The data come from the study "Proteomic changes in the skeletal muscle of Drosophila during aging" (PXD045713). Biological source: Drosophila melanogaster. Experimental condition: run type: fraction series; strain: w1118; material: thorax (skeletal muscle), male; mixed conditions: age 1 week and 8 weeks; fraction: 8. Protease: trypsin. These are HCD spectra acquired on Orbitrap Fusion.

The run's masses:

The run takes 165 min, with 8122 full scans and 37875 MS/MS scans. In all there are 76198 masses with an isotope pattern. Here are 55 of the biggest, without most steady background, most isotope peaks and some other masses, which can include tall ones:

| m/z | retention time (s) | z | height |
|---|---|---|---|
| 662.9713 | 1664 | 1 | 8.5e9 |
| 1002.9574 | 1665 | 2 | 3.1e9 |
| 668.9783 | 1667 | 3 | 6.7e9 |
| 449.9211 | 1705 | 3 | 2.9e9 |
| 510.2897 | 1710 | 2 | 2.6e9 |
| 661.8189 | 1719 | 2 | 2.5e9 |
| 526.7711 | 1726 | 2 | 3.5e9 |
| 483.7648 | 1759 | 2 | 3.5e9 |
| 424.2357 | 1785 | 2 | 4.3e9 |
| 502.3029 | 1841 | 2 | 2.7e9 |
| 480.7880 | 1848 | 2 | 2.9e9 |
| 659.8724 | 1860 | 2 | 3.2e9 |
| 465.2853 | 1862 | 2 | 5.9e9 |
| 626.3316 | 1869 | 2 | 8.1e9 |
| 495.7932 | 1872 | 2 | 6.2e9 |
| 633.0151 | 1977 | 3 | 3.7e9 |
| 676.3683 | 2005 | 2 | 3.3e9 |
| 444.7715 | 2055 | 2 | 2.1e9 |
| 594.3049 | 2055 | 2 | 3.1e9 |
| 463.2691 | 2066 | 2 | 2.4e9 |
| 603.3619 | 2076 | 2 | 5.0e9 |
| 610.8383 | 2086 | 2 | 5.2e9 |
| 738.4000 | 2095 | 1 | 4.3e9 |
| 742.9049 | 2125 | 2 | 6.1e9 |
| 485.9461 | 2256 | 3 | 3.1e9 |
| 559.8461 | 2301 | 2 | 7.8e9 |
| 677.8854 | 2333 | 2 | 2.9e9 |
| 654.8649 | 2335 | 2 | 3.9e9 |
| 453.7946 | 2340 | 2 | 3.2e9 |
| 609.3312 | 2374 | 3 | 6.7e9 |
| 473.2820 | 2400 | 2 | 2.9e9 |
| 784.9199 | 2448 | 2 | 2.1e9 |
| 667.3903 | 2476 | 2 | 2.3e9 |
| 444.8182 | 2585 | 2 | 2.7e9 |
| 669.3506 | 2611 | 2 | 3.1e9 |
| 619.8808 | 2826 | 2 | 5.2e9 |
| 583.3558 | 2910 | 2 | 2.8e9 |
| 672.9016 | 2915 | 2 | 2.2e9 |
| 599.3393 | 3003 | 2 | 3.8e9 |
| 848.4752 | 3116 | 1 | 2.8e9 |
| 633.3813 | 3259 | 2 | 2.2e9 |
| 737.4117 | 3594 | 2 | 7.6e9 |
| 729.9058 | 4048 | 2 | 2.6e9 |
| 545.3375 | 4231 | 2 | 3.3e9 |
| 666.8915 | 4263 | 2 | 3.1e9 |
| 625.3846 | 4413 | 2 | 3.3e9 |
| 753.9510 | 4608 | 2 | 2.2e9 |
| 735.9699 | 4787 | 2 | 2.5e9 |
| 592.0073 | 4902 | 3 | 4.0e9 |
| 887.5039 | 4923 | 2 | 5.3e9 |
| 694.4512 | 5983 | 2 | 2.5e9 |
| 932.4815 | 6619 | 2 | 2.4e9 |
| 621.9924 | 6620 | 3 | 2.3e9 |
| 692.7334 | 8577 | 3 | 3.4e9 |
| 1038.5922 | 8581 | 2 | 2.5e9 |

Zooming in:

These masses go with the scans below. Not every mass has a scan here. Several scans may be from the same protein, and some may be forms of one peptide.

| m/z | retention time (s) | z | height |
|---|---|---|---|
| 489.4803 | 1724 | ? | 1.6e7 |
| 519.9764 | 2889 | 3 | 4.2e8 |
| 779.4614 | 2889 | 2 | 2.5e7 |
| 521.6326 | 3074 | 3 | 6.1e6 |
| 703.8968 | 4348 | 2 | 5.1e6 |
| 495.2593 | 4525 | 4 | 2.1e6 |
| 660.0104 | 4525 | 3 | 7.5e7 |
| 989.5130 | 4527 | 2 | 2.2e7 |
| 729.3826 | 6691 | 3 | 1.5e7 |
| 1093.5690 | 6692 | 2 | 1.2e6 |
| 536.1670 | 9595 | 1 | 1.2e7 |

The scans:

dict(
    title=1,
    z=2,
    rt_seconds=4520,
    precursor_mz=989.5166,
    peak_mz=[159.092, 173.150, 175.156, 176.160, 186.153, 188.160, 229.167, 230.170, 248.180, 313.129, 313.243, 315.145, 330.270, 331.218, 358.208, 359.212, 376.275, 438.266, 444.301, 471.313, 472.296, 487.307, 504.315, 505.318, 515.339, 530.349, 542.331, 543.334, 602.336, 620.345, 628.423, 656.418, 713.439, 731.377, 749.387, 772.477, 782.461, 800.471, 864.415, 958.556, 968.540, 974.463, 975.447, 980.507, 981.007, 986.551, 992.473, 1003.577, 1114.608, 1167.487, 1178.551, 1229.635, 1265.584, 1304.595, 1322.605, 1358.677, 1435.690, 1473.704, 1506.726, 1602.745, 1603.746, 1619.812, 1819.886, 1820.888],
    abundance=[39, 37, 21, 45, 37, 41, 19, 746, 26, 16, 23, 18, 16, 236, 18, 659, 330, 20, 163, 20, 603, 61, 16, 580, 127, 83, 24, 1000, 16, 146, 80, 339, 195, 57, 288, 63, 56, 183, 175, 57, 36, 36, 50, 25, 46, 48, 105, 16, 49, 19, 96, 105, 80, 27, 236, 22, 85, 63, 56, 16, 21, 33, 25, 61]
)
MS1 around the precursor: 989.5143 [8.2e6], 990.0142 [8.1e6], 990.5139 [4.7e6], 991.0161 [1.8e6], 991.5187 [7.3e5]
Candidate: (tmt)-ELAIGSWQDEDEK(tmt) (prob. 99%)
Fragment ions: 159.092 [imm(W)] | 230.170 [tag ion] | 315.145 [internal WQ] | 331.218 [a1] | 359.212 [b1] | 376.275 [y1] | 444.301 [a2] | 472.296 [b2] | 487.307 [y2-H2O] | 505.318 [y2] | 515.339 [a3] | 543.334 [b3] | 602.336 [y3-H2O] | 620.345 [y3] | 628.423 [a4] | 656.418 [b4] | 713.439 [b5] | 731.377 [y4-H2O] | 749.387 [y4] | 772.477 [a6] | 782.461 [b6-H2O] | 800.471 [b6] | 864.415 [y5] | 958.556 [a7] | 968.540 [b7-H2O] | 974.463 [y6-H2O] | 975.447 [y6-NH3] | 980.507 [precursor-H2O^2+] | 981.007 [precursor-NH3^2+] | 986.551 [b7] | 992.473 [y6] | 1114.608 [b8] | 1178.551 [y7] | 1229.635 [b9] | 1265.584 [y8] | 1304.595 [y9-H2O] | 1322.605 [y9] | 1358.677 [b10] | 1435.690 [y10] | 1473.704 [b11] | 1506.726 [y11] | 1602.745 [b12] | 1603.746 [b12 13C] | 1619.812 [y12]

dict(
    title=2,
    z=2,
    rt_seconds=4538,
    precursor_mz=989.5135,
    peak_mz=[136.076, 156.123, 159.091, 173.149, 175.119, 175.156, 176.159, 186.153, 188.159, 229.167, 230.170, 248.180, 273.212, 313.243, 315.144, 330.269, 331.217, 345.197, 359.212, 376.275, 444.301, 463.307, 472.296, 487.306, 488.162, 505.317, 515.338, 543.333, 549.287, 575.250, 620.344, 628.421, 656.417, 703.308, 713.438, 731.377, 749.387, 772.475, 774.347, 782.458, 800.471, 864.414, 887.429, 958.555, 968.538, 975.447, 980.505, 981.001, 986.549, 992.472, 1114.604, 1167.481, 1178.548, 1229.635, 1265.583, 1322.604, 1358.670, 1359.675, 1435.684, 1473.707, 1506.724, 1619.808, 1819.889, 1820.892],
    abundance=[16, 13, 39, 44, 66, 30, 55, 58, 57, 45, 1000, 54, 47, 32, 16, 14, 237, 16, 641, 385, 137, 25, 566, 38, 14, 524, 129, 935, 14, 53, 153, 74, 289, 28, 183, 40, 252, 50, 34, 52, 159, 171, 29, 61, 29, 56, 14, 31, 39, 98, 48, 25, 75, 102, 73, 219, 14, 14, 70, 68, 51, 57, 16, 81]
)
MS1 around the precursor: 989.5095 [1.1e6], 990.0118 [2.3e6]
Same precursor as scan 1 and at about the same time. Shared peaks include that scan's y5, y6, y7, y8, y9, y10, y11 and y12.
Candidate: (tmt)-ELAIGSWQDEDEK(tmt) (prob. 99%)
Fragment ions: 159.091 [imm(W)] | 230.170 [tag ion] | 315.144 [internal WQ] | 331.217 [a1] | 359.212 [b1] | 376.275 [y1] | 444.301 [a2] | 472.296 [b2] | 487.306 [y2-H2O] | 488.162 [internal QDED] | 505.317 [y2] | 515.338 [a3] | 543.333 [b3] | 620.344 [y3] | 628.421 [a4] | 656.417 [b4] | 713.438 [b5] | 731.377 [y4-H2O] | 749.387 [y4] | 772.475 [a6] | 782.458 [b6-H2O] | 800.471 [b6] | 864.414 [y5] | 958.555 [a7] | 968.538 [b7-H2O] | 975.447 [y6-NH3] | 980.505 [precursor-H2O^2+] | 981.001 [precursor-NH3^2+] | 986.549 [b7] | 992.472 [y6] | 1114.604 [b8] | 1178.548 [y7] | 1229.635 [b9] | 1265.583 [y8] | 1322.604 [y9] | 1358.670 [b10] | 1359.675 [b10 13C] | 1435.684 [y10] | 1473.707 [b11] | 1506.724 [y11] | 1619.808 [y12]

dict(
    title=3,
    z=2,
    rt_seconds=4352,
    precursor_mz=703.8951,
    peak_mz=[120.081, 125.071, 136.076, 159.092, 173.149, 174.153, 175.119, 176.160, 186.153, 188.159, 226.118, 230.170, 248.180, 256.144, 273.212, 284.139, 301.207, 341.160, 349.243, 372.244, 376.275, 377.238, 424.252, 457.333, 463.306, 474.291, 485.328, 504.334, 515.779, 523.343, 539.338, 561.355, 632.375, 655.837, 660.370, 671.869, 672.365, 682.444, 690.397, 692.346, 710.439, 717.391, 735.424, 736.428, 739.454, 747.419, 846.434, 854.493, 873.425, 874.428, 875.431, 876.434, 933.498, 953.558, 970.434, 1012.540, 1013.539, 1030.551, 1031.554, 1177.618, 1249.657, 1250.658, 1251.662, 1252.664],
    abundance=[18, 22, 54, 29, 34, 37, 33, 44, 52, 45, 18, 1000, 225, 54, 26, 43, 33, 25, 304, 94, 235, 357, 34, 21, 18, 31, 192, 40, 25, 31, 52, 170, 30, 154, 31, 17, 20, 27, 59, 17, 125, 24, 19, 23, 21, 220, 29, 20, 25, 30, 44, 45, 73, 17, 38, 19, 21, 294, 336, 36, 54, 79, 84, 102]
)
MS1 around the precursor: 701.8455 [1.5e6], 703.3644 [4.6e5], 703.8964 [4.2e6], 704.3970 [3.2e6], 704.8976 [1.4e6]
Candidate: (tmt)-FPWGEGQK(tmt) (prob. 99%)
Fragment ions: 120.081 [imm(F)] | 159.092 [imm(W)] | 230.170 [tag ion] | 341.160 [internal PWG] | 349.243 [a1] | 376.275 [y1] | 377.238 [b1] | 474.291 [b2] | 504.334 [y2] | 515.779 [y7^2+] | 561.355 [y3] | 632.375 [a3] | 660.370 [b3] | 690.397 [y4] | 717.391 [b4] | 747.419 [y5] | 846.434 [b5] | 933.498 [y6] | 1012.540 [y7-H2O] | 1013.539 [y7-H2O 13C] | 1030.551 [y7] | 1031.554 [y7 13C]

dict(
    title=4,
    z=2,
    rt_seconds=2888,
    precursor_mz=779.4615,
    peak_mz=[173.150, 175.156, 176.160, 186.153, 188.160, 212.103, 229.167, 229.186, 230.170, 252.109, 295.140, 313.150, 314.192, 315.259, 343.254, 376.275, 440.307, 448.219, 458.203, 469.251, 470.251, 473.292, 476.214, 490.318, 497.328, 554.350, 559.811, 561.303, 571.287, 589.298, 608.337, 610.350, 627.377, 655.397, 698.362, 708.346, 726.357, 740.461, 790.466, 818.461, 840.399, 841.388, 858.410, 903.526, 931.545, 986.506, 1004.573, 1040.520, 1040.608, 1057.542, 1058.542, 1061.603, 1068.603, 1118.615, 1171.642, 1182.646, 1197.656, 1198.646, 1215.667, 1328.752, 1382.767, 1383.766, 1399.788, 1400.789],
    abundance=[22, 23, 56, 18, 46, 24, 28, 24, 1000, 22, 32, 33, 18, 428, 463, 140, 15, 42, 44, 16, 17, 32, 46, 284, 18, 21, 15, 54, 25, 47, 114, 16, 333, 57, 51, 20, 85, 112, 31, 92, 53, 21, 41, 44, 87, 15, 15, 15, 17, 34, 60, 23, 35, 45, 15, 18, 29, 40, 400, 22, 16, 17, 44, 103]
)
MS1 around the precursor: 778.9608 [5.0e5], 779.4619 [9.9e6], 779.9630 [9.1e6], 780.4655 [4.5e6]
Candidate: (tmt)-LPGGTYLHNK(tmt) (prob. 99%)
Fragment ions: 212.103 [internal PGG] | 230.170 [tag ion] | 252.109 [internal HN] | 313.150 [internal PGGT] | 315.259 [a1] | 343.254 [b1] | 376.275 [y1] | 440.307 [b2] | 473.292 [y2-NH3] | 476.214 [internal PGGTY] | 490.318 [y2] | 497.328 [b3] | 554.350 [b4] | 559.811 [y8^2+] | 589.298 [internal PGGTYL] | 608.337 [y9^2+] | 610.350 [y3-NH3] | 627.377 [y3] | 655.397 [b5] | 740.461 [y4] | 790.466 [a6] | 818.461 [b6] | 903.526 [y5] | 931.545 [b7] | 1004.573 [y6] | 1040.608 [a8] | 1068.603 [b8] | 1118.615 [y8] | 1182.646 [b9] | 1197.656 [y9-H2O] | 1198.646 [y9-NH3] | 1215.667 [y9]

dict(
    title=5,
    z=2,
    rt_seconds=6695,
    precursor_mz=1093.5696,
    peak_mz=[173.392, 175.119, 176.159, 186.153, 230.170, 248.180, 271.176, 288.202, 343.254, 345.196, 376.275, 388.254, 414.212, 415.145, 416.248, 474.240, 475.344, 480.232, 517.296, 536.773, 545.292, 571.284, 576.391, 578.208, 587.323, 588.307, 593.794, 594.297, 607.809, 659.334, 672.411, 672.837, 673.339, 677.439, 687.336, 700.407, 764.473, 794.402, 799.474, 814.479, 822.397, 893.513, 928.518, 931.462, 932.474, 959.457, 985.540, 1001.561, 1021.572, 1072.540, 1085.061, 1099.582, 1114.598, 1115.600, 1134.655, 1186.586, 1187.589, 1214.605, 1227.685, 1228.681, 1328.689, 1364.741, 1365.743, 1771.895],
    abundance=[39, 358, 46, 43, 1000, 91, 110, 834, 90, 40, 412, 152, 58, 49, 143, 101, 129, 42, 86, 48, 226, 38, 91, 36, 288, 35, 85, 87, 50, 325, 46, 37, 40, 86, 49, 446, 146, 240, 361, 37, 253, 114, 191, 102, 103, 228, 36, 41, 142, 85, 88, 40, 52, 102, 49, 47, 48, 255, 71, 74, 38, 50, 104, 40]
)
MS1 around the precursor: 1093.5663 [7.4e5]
Candidate: (tmt)-WENYHLNWLLGQDIR (prob. 99%)
Fragment ions: 175.119 [y1] | 230.170 [tag ion] | 271.176 [y2-NH3] | 288.202 [y2] | 388.254 [a1] | 414.212 [internal YHL] | 416.248 [b1] | 517.296 [a2] | 545.292 [b2] | 571.284 [y5-NH3] | 588.307 [y5] | 593.794 [b7^2+] | 594.297 [b7^2+ 13C] | 659.334 [b3] | 794.402 [a4] | 814.479 [y7] | 822.397 [b4] | 931.462 [a5] | 932.474 [a5 13C] | 959.457 [b5] | 1072.540 [b6] | 1085.061 [precursor-NH3^2+] | 1114.598 [y9] | 1186.586 [b7] | 1187.589 [b7 13C] | 1227.685 [y10] | 1228.681 [y10 13C] | 1364.741 [y11]

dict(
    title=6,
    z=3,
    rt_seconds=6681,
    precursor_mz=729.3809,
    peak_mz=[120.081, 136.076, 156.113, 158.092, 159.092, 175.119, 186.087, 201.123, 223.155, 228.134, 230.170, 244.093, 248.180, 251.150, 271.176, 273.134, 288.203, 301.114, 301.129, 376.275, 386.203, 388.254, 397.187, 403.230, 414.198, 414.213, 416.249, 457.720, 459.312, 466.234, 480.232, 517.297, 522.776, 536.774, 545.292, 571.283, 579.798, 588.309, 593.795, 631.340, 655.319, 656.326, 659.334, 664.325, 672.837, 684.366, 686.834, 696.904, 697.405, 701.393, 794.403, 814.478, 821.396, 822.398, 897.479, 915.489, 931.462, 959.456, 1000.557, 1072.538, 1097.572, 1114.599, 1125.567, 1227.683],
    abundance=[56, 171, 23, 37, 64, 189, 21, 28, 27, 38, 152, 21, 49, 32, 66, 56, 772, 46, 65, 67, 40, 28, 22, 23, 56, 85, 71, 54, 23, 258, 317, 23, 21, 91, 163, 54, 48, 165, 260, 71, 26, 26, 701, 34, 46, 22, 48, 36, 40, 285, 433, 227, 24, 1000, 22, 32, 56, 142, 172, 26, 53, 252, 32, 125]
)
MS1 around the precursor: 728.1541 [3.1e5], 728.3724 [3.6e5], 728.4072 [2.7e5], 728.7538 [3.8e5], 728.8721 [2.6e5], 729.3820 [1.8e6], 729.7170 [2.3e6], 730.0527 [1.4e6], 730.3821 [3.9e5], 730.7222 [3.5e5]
The same neutral mass as scan 5, in a different charge state and at about the same time. The peaks in common include scan 5's b6, b7^2+, y1, y2, y5, y7, y9 and y10.
Candidate: (tmt)-WENYHLNWLLGQDIR (prob. 99%)
Fragment ions: 136.076 [imm(Y)] | 158.092 [y1-NH3] | 159.092 [imm(W)] | 175.119 [y1] | 186.087 [internal GQ] | 223.155 [internal HL-CO] | 228.134 [internal LN] | 230.170 [tag ion] | 244.093 [internal EN] | 251.150 [internal HL] | 271.176 [y2-NH3] | 273.134 [internal YH-CO] | 288.203 [y2] | 301.114 [internal GQD] | 301.129 [internal YH] | 386.203 [y3-NH3] | 388.254 [a1] | 403.230 [y3] | 414.198 [internal LGQD] | 414.213 [internal YHL] | 416.249 [b1] | 480.232 [b5^2+] | 517.297 [a2] | 536.774 [b6^2+] | 545.292 [b2] | 571.283 [y5-NH3] | 588.309 [y5] | 593.795 [b7^2+] | 631.340 [a3] | 659.334 [b3] | 684.366 [y6-NH3] | 686.834 [b8^2+] | 701.393 [y6] | 794.403 [a4] | 814.478 [y7] | 822.398 [b4] | 931.462 [a5] | 959.456 [b5] | 1000.557 [y8] | 1072.538 [b6] | 1097.572 [y9-NH3] | 1114.599 [y9] | 1227.683 [y10]

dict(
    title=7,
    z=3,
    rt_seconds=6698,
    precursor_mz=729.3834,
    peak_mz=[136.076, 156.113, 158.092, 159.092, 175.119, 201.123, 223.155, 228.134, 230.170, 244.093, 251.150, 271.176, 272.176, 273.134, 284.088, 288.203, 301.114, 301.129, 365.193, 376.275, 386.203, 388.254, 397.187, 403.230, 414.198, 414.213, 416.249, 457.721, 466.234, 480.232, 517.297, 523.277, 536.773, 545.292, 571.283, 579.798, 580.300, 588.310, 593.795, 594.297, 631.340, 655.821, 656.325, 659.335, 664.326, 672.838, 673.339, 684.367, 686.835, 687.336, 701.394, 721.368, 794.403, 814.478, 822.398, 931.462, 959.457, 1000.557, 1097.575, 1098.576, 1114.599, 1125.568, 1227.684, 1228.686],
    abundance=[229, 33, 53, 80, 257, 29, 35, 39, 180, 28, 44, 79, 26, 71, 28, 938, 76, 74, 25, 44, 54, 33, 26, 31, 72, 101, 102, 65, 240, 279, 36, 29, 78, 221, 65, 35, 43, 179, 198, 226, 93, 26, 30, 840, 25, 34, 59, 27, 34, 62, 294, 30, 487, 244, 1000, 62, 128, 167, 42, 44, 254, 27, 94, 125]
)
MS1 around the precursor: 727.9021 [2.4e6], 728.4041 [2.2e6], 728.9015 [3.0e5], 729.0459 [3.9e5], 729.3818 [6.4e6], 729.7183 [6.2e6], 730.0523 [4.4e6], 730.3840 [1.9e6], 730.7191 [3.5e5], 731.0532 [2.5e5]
Same neutral mass as scan 5, at another charge and at about the same time. Shared peaks include that scan's b5, b7^2+, y1, y2, y5, y7, y9 and y10.
Candidate: (tmt)-WENYHLNWLLGQDIR (prob. 99%)
Fragment ions: 136.076 [imm(Y)] | 158.092 [y1-NH3] | 159.092 [imm(W)] | 175.119 [y1] | 223.155 [internal HL-CO] | 228.134 [internal LN] | 230.170 [tag ion] | 244.093 [internal EN] | 251.150 [internal HL] | 271.176 [y2-NH3] | 273.134 [internal YH-CO] | 288.203 [y2] | 301.114 [internal GQD] | 301.129 [internal YH] | 365.193 [internal HLN] | 386.203 [y3-NH3] | 388.254 [a1] | 403.230 [y3] | 414.198 [internal LGQD] | 414.213 [internal YHL] | 416.249 [b1] | 480.232 [b5^2+] | 517.297 [a2] | 536.773 [b6^2+] | 545.292 [b2] | 571.283 [y5-NH3] | 588.310 [y5] | 593.795 [b7^2+] | 594.297 [b7^2+ 13C] | 631.340 [a3] | 659.335 [b3] | 684.367 [y6-NH3] | 686.835 [b8^2+] | 701.394 [y6] | 794.403 [a4] | 814.478 [y7] | 822.398 [b4] | 931.462 [a5] | 959.457 [b5] | 1000.557 [y8] | 1097.575 [y9-NH3] | 1098.576 [y9-NH3 13C] | 1114.599 [y9] | 1227.684 [y10] | 1228.686 [y10 13C]

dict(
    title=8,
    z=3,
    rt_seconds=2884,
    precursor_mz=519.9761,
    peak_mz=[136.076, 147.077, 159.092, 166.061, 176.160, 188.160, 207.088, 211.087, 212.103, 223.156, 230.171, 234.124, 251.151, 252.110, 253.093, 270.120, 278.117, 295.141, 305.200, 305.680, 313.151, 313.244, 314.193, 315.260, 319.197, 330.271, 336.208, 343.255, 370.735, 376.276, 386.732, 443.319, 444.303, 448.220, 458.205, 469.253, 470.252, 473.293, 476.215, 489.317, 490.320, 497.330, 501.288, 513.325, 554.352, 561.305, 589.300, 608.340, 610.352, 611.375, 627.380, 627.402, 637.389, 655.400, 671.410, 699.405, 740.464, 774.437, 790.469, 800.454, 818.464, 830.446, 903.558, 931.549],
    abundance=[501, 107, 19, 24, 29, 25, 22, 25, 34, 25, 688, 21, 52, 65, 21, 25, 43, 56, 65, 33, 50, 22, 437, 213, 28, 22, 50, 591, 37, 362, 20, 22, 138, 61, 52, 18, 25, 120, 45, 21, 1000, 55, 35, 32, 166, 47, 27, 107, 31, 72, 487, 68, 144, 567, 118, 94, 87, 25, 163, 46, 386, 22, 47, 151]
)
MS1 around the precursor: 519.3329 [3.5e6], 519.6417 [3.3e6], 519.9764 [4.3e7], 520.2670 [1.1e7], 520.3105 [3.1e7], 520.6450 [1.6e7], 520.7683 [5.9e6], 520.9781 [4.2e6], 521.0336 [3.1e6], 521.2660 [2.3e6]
Same neutral mass as scan 4, in a different charge state and at about the same time. Shared peaks include scan 4's b5, b6, b7, y1, y2, y3, y4 and y9^2+.
Candidate: (tmt)-LPGGTYLHNK(tmt) (prob. 99%)
Fragment ions: 136.076 [imm(Y)] | 212.103 [internal PGG] | 223.156 [internal LH-CO] | 230.171 [tag ion] | 251.151 [internal LH] | 252.110 [internal HN] | 305.680 [y3-NH3^2+] | 313.151 [internal PGGT] | 314.193 [y3^2+] | 315.260 [a1] | 343.255 [b1] | 370.735 [y4^2+] | 376.276 [y1] | 473.293 [y2-NH3] | 476.215 [internal PGGTY] | 490.320 [y2] | 497.330 [b3] | 554.352 [b4] | 589.300 [internal PGGTYL] | 608.340 [y9^2+] | 610.352 [y3-NH3] | 627.380 [y3] | 627.402 [a5] | 637.389 [b5-H2O] | 655.400 [b5] | 740.464 [y4] | 790.469 [a6] | 800.454 [b6-H2O] | 818.464 [b6] | 903.558 [a7] | 931.549 [b7]

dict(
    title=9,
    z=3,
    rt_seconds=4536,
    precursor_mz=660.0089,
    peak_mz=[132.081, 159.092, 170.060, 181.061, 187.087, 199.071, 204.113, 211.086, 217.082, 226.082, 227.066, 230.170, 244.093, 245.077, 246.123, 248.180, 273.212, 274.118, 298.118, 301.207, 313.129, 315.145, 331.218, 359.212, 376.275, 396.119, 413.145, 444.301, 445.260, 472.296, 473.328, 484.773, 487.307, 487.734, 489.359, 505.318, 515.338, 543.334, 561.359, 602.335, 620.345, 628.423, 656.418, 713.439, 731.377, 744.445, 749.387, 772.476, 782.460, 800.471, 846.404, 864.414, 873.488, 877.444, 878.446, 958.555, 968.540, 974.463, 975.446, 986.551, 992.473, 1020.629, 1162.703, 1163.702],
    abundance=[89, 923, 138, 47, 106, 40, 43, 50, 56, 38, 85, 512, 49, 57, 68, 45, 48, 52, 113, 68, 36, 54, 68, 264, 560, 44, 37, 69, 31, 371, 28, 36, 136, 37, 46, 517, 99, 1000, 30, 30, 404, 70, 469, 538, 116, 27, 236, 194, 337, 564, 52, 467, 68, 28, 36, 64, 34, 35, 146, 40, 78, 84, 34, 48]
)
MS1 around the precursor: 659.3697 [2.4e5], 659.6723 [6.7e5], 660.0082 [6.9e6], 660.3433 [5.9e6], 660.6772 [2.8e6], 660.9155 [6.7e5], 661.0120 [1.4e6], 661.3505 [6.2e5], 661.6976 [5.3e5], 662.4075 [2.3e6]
The same neutral mass as scan 2, at another charge and at about the same time. Recurring here: scan 2's b6, b7, y1, y2, y3, y4, y5 and y6.
Candidate: (tmt)-ELAIGSWQDEDEK(tmt) (prob. 99%)
Fragment ions: 159.092 [imm(W)] | 217.082 [internal DE-CO] | 227.066 [internal DE-H2O] | 230.170 [tag ion] | 244.093 [internal QD] | 245.077 [internal DE] | 246.123 [internal SW-CO] | 274.118 [internal SW] | 315.145 [internal WQ] | 331.218 [a1] | 359.212 [b1] | 376.275 [y1] | 444.301 [a2] | 472.296 [b2] | 487.307 [y2-H2O] | 487.734 [y6-H2O^2+] | 505.318 [y2] | 515.338 [a3] | 543.334 [b3] | 602.335 [y3-H2O] | 620.345 [y3] | 628.423 [a4] | 656.418 [b4] | 713.439 [b5] | 731.377 [y4-H2O] | 749.387 [y4] | 772.476 [a6] | 782.460 [b6-H2O] | 800.471 [b6] | 846.404 [y5-H2O] | 864.414 [y5] | 958.555 [a7] | 968.540 [b7-H2O] | 974.463 [y6-H2O] | 975.446 [y6-NH3] | 986.551 [b7] | 992.473 [y6]

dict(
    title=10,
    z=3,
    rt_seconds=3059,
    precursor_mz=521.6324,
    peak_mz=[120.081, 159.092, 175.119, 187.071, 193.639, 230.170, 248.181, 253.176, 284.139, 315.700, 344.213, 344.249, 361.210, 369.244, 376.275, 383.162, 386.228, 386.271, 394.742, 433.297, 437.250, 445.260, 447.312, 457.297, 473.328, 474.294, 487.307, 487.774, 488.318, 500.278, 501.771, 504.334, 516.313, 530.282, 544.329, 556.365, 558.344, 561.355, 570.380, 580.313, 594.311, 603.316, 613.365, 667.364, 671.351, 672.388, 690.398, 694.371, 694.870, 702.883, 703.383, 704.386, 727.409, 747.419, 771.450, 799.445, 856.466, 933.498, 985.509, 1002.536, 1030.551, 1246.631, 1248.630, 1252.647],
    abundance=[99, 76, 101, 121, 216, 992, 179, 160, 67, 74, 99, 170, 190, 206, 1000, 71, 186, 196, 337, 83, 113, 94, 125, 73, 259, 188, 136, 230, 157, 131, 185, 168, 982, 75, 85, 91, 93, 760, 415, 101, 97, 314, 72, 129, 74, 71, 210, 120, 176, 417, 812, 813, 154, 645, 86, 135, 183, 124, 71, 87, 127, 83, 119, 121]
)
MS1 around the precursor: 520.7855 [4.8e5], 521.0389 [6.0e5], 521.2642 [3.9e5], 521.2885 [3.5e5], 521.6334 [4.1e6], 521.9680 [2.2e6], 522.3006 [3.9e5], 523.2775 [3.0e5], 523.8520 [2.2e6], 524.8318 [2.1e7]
Relative to scan 3, this peptide measures about 156.10 Da heavier. The peaks in common include that scan's y1, y2, y3, y4, y5, y6 and y7. Moved by the same mass: that scan's b5 to 1002.536 (b6 here).
Candidate: (tmt)-RFPWGEGQK(tmt) (prob. 99%)
Fragment ions: 120.081 [imm(F)] | 159.092 [imm(W)] | 187.071 [internal GE] | 193.639 [b1^2+] | 230.170 [tag ion] | 284.139 [internal PW] | 315.700 [b3^2+] | 376.275 [y1] | 386.271 [b1] | 437.250 [b5^2+] | 487.307 [y2-NH3] | 501.771 [b6^2+] | 504.334 [y2] | 516.313 [b2-NH3] | 530.282 [b7^2+] | 544.329 [y3-NH3] | 561.355 [y3] | 580.313 [y8-H2O^2+] | 594.311 [b8^2+] | 613.365 [b3-NH3] | 672.388 [y4-H2O] | 690.398 [y4] | 747.419 [y5] | 799.445 [b4-NH3] | 856.466 [b5-NH3] | 933.498 [y6] | 985.509 [b6-NH3] | 1002.536 [b6] | 1030.551 [y7]

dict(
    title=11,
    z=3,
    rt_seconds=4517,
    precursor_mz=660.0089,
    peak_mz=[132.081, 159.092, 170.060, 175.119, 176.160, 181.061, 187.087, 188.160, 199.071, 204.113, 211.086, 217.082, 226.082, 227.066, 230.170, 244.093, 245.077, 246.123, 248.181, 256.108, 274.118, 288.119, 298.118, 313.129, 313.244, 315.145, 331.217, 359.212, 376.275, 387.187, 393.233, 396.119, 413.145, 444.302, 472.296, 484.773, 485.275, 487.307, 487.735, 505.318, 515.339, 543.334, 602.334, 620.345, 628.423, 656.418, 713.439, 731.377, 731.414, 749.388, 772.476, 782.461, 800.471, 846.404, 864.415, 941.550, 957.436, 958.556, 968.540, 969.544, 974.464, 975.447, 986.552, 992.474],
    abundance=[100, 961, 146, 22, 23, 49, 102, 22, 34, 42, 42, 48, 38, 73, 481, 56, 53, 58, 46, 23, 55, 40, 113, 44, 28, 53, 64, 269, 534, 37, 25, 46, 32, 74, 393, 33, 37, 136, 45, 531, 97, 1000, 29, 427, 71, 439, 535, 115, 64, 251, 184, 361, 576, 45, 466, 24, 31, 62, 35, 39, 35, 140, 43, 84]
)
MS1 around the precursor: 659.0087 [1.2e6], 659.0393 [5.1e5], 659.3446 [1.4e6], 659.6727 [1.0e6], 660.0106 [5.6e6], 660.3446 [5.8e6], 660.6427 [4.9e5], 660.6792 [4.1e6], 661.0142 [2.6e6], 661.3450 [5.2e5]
Same precursor as scan 9 and at about the same time. Shared peaks include scan 9's b6, b7, y1, y2, y3, y4, y5 and y6.
Candidate: (tmt)-ELAIGSWQDEDEK(tmt) (prob. 99%)
Fragment ions: 159.092 [imm(W)] | 217.082 [internal DE-CO] | 227.066 [internal DE-H2O] | 230.170 [tag ion] | 244.093 [internal QD] | 245.077 [internal DE] | 246.123 [internal SW-CO] | 256.108 [internal SW-H2O] | 274.118 [internal SW] | 315.145 [internal WQ] | 331.217 [a1] | 359.212 [b1] | 376.275 [y1] | 444.302 [a2] | 472.296 [b2] | 487.307 [y2-H2O] | 487.735 [y6-H2O^2+] | 505.318 [y2] | 515.339 [a3] | 543.334 [b3] | 602.334 [y3-H2O] | 620.345 [y3] | 628.423 [a4] | 656.418 [b4] | 713.439 [b5] | 731.377 [y4-H2O] | 749.388 [y4] | 772.476 [a6] | 782.461 [b6-H2O] | 800.471 [b6] | 846.404 [y5-H2O] | 864.415 [y5] | 958.556 [a7] | 968.540 [b7-H2O] | 969.544 [b7-H2O 13C] | 974.464 [y6-H2O] | 975.447 [y6-NH3] | 986.552 [b7] | 992.474 [y6]

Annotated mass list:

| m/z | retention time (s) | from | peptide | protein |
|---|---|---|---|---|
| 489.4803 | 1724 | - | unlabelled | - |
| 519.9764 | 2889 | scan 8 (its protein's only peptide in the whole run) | (tmt)-LPGGTYLHNK(tmt) | BomBc1 (rests on one peptide) |
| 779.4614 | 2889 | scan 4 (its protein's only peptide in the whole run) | (tmt)-LPGGTYLHNK(tmt) | BomBc1 (rests on one peptide) |
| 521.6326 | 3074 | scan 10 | (tmt)-RFPWGEGQK(tmt) | levy |
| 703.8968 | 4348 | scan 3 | (tmt)-FPWGEGQK(tmt) | levy |
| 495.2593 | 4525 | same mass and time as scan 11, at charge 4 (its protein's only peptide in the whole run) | (tmt)-ELAIGSWQDEDEK(tmt) | Mtx2 (rests on one peptide) |
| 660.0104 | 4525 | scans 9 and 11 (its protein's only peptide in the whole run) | (tmt)-ELAIGSWQDEDEK(tmt) | Mtx2 (rests on one peptide) |
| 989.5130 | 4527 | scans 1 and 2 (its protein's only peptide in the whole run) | (tmt)-ELAIGSWQDEDEK(tmt) | Mtx2 (rests on one peptide) |
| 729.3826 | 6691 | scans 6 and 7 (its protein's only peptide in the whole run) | (tmt)-WENYHLNWLLGQDIR | Glyoxylate reductase/hydroxypyruvate reductase (C6TP73) (rests on one peptide) |
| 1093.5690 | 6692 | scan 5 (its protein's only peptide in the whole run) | (tmt)-WENYHLNWLLGQDIR | Glyoxylate reductase/hydroxypyruvate reductase (C6TP73) (rests on one peptide) |
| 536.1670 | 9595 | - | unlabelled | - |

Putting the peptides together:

- Scans 3 and 10: 2 peptides of Levy, isoform A (levy, Q9W1N3). These scans cover residues 84-92 of its 109 residues.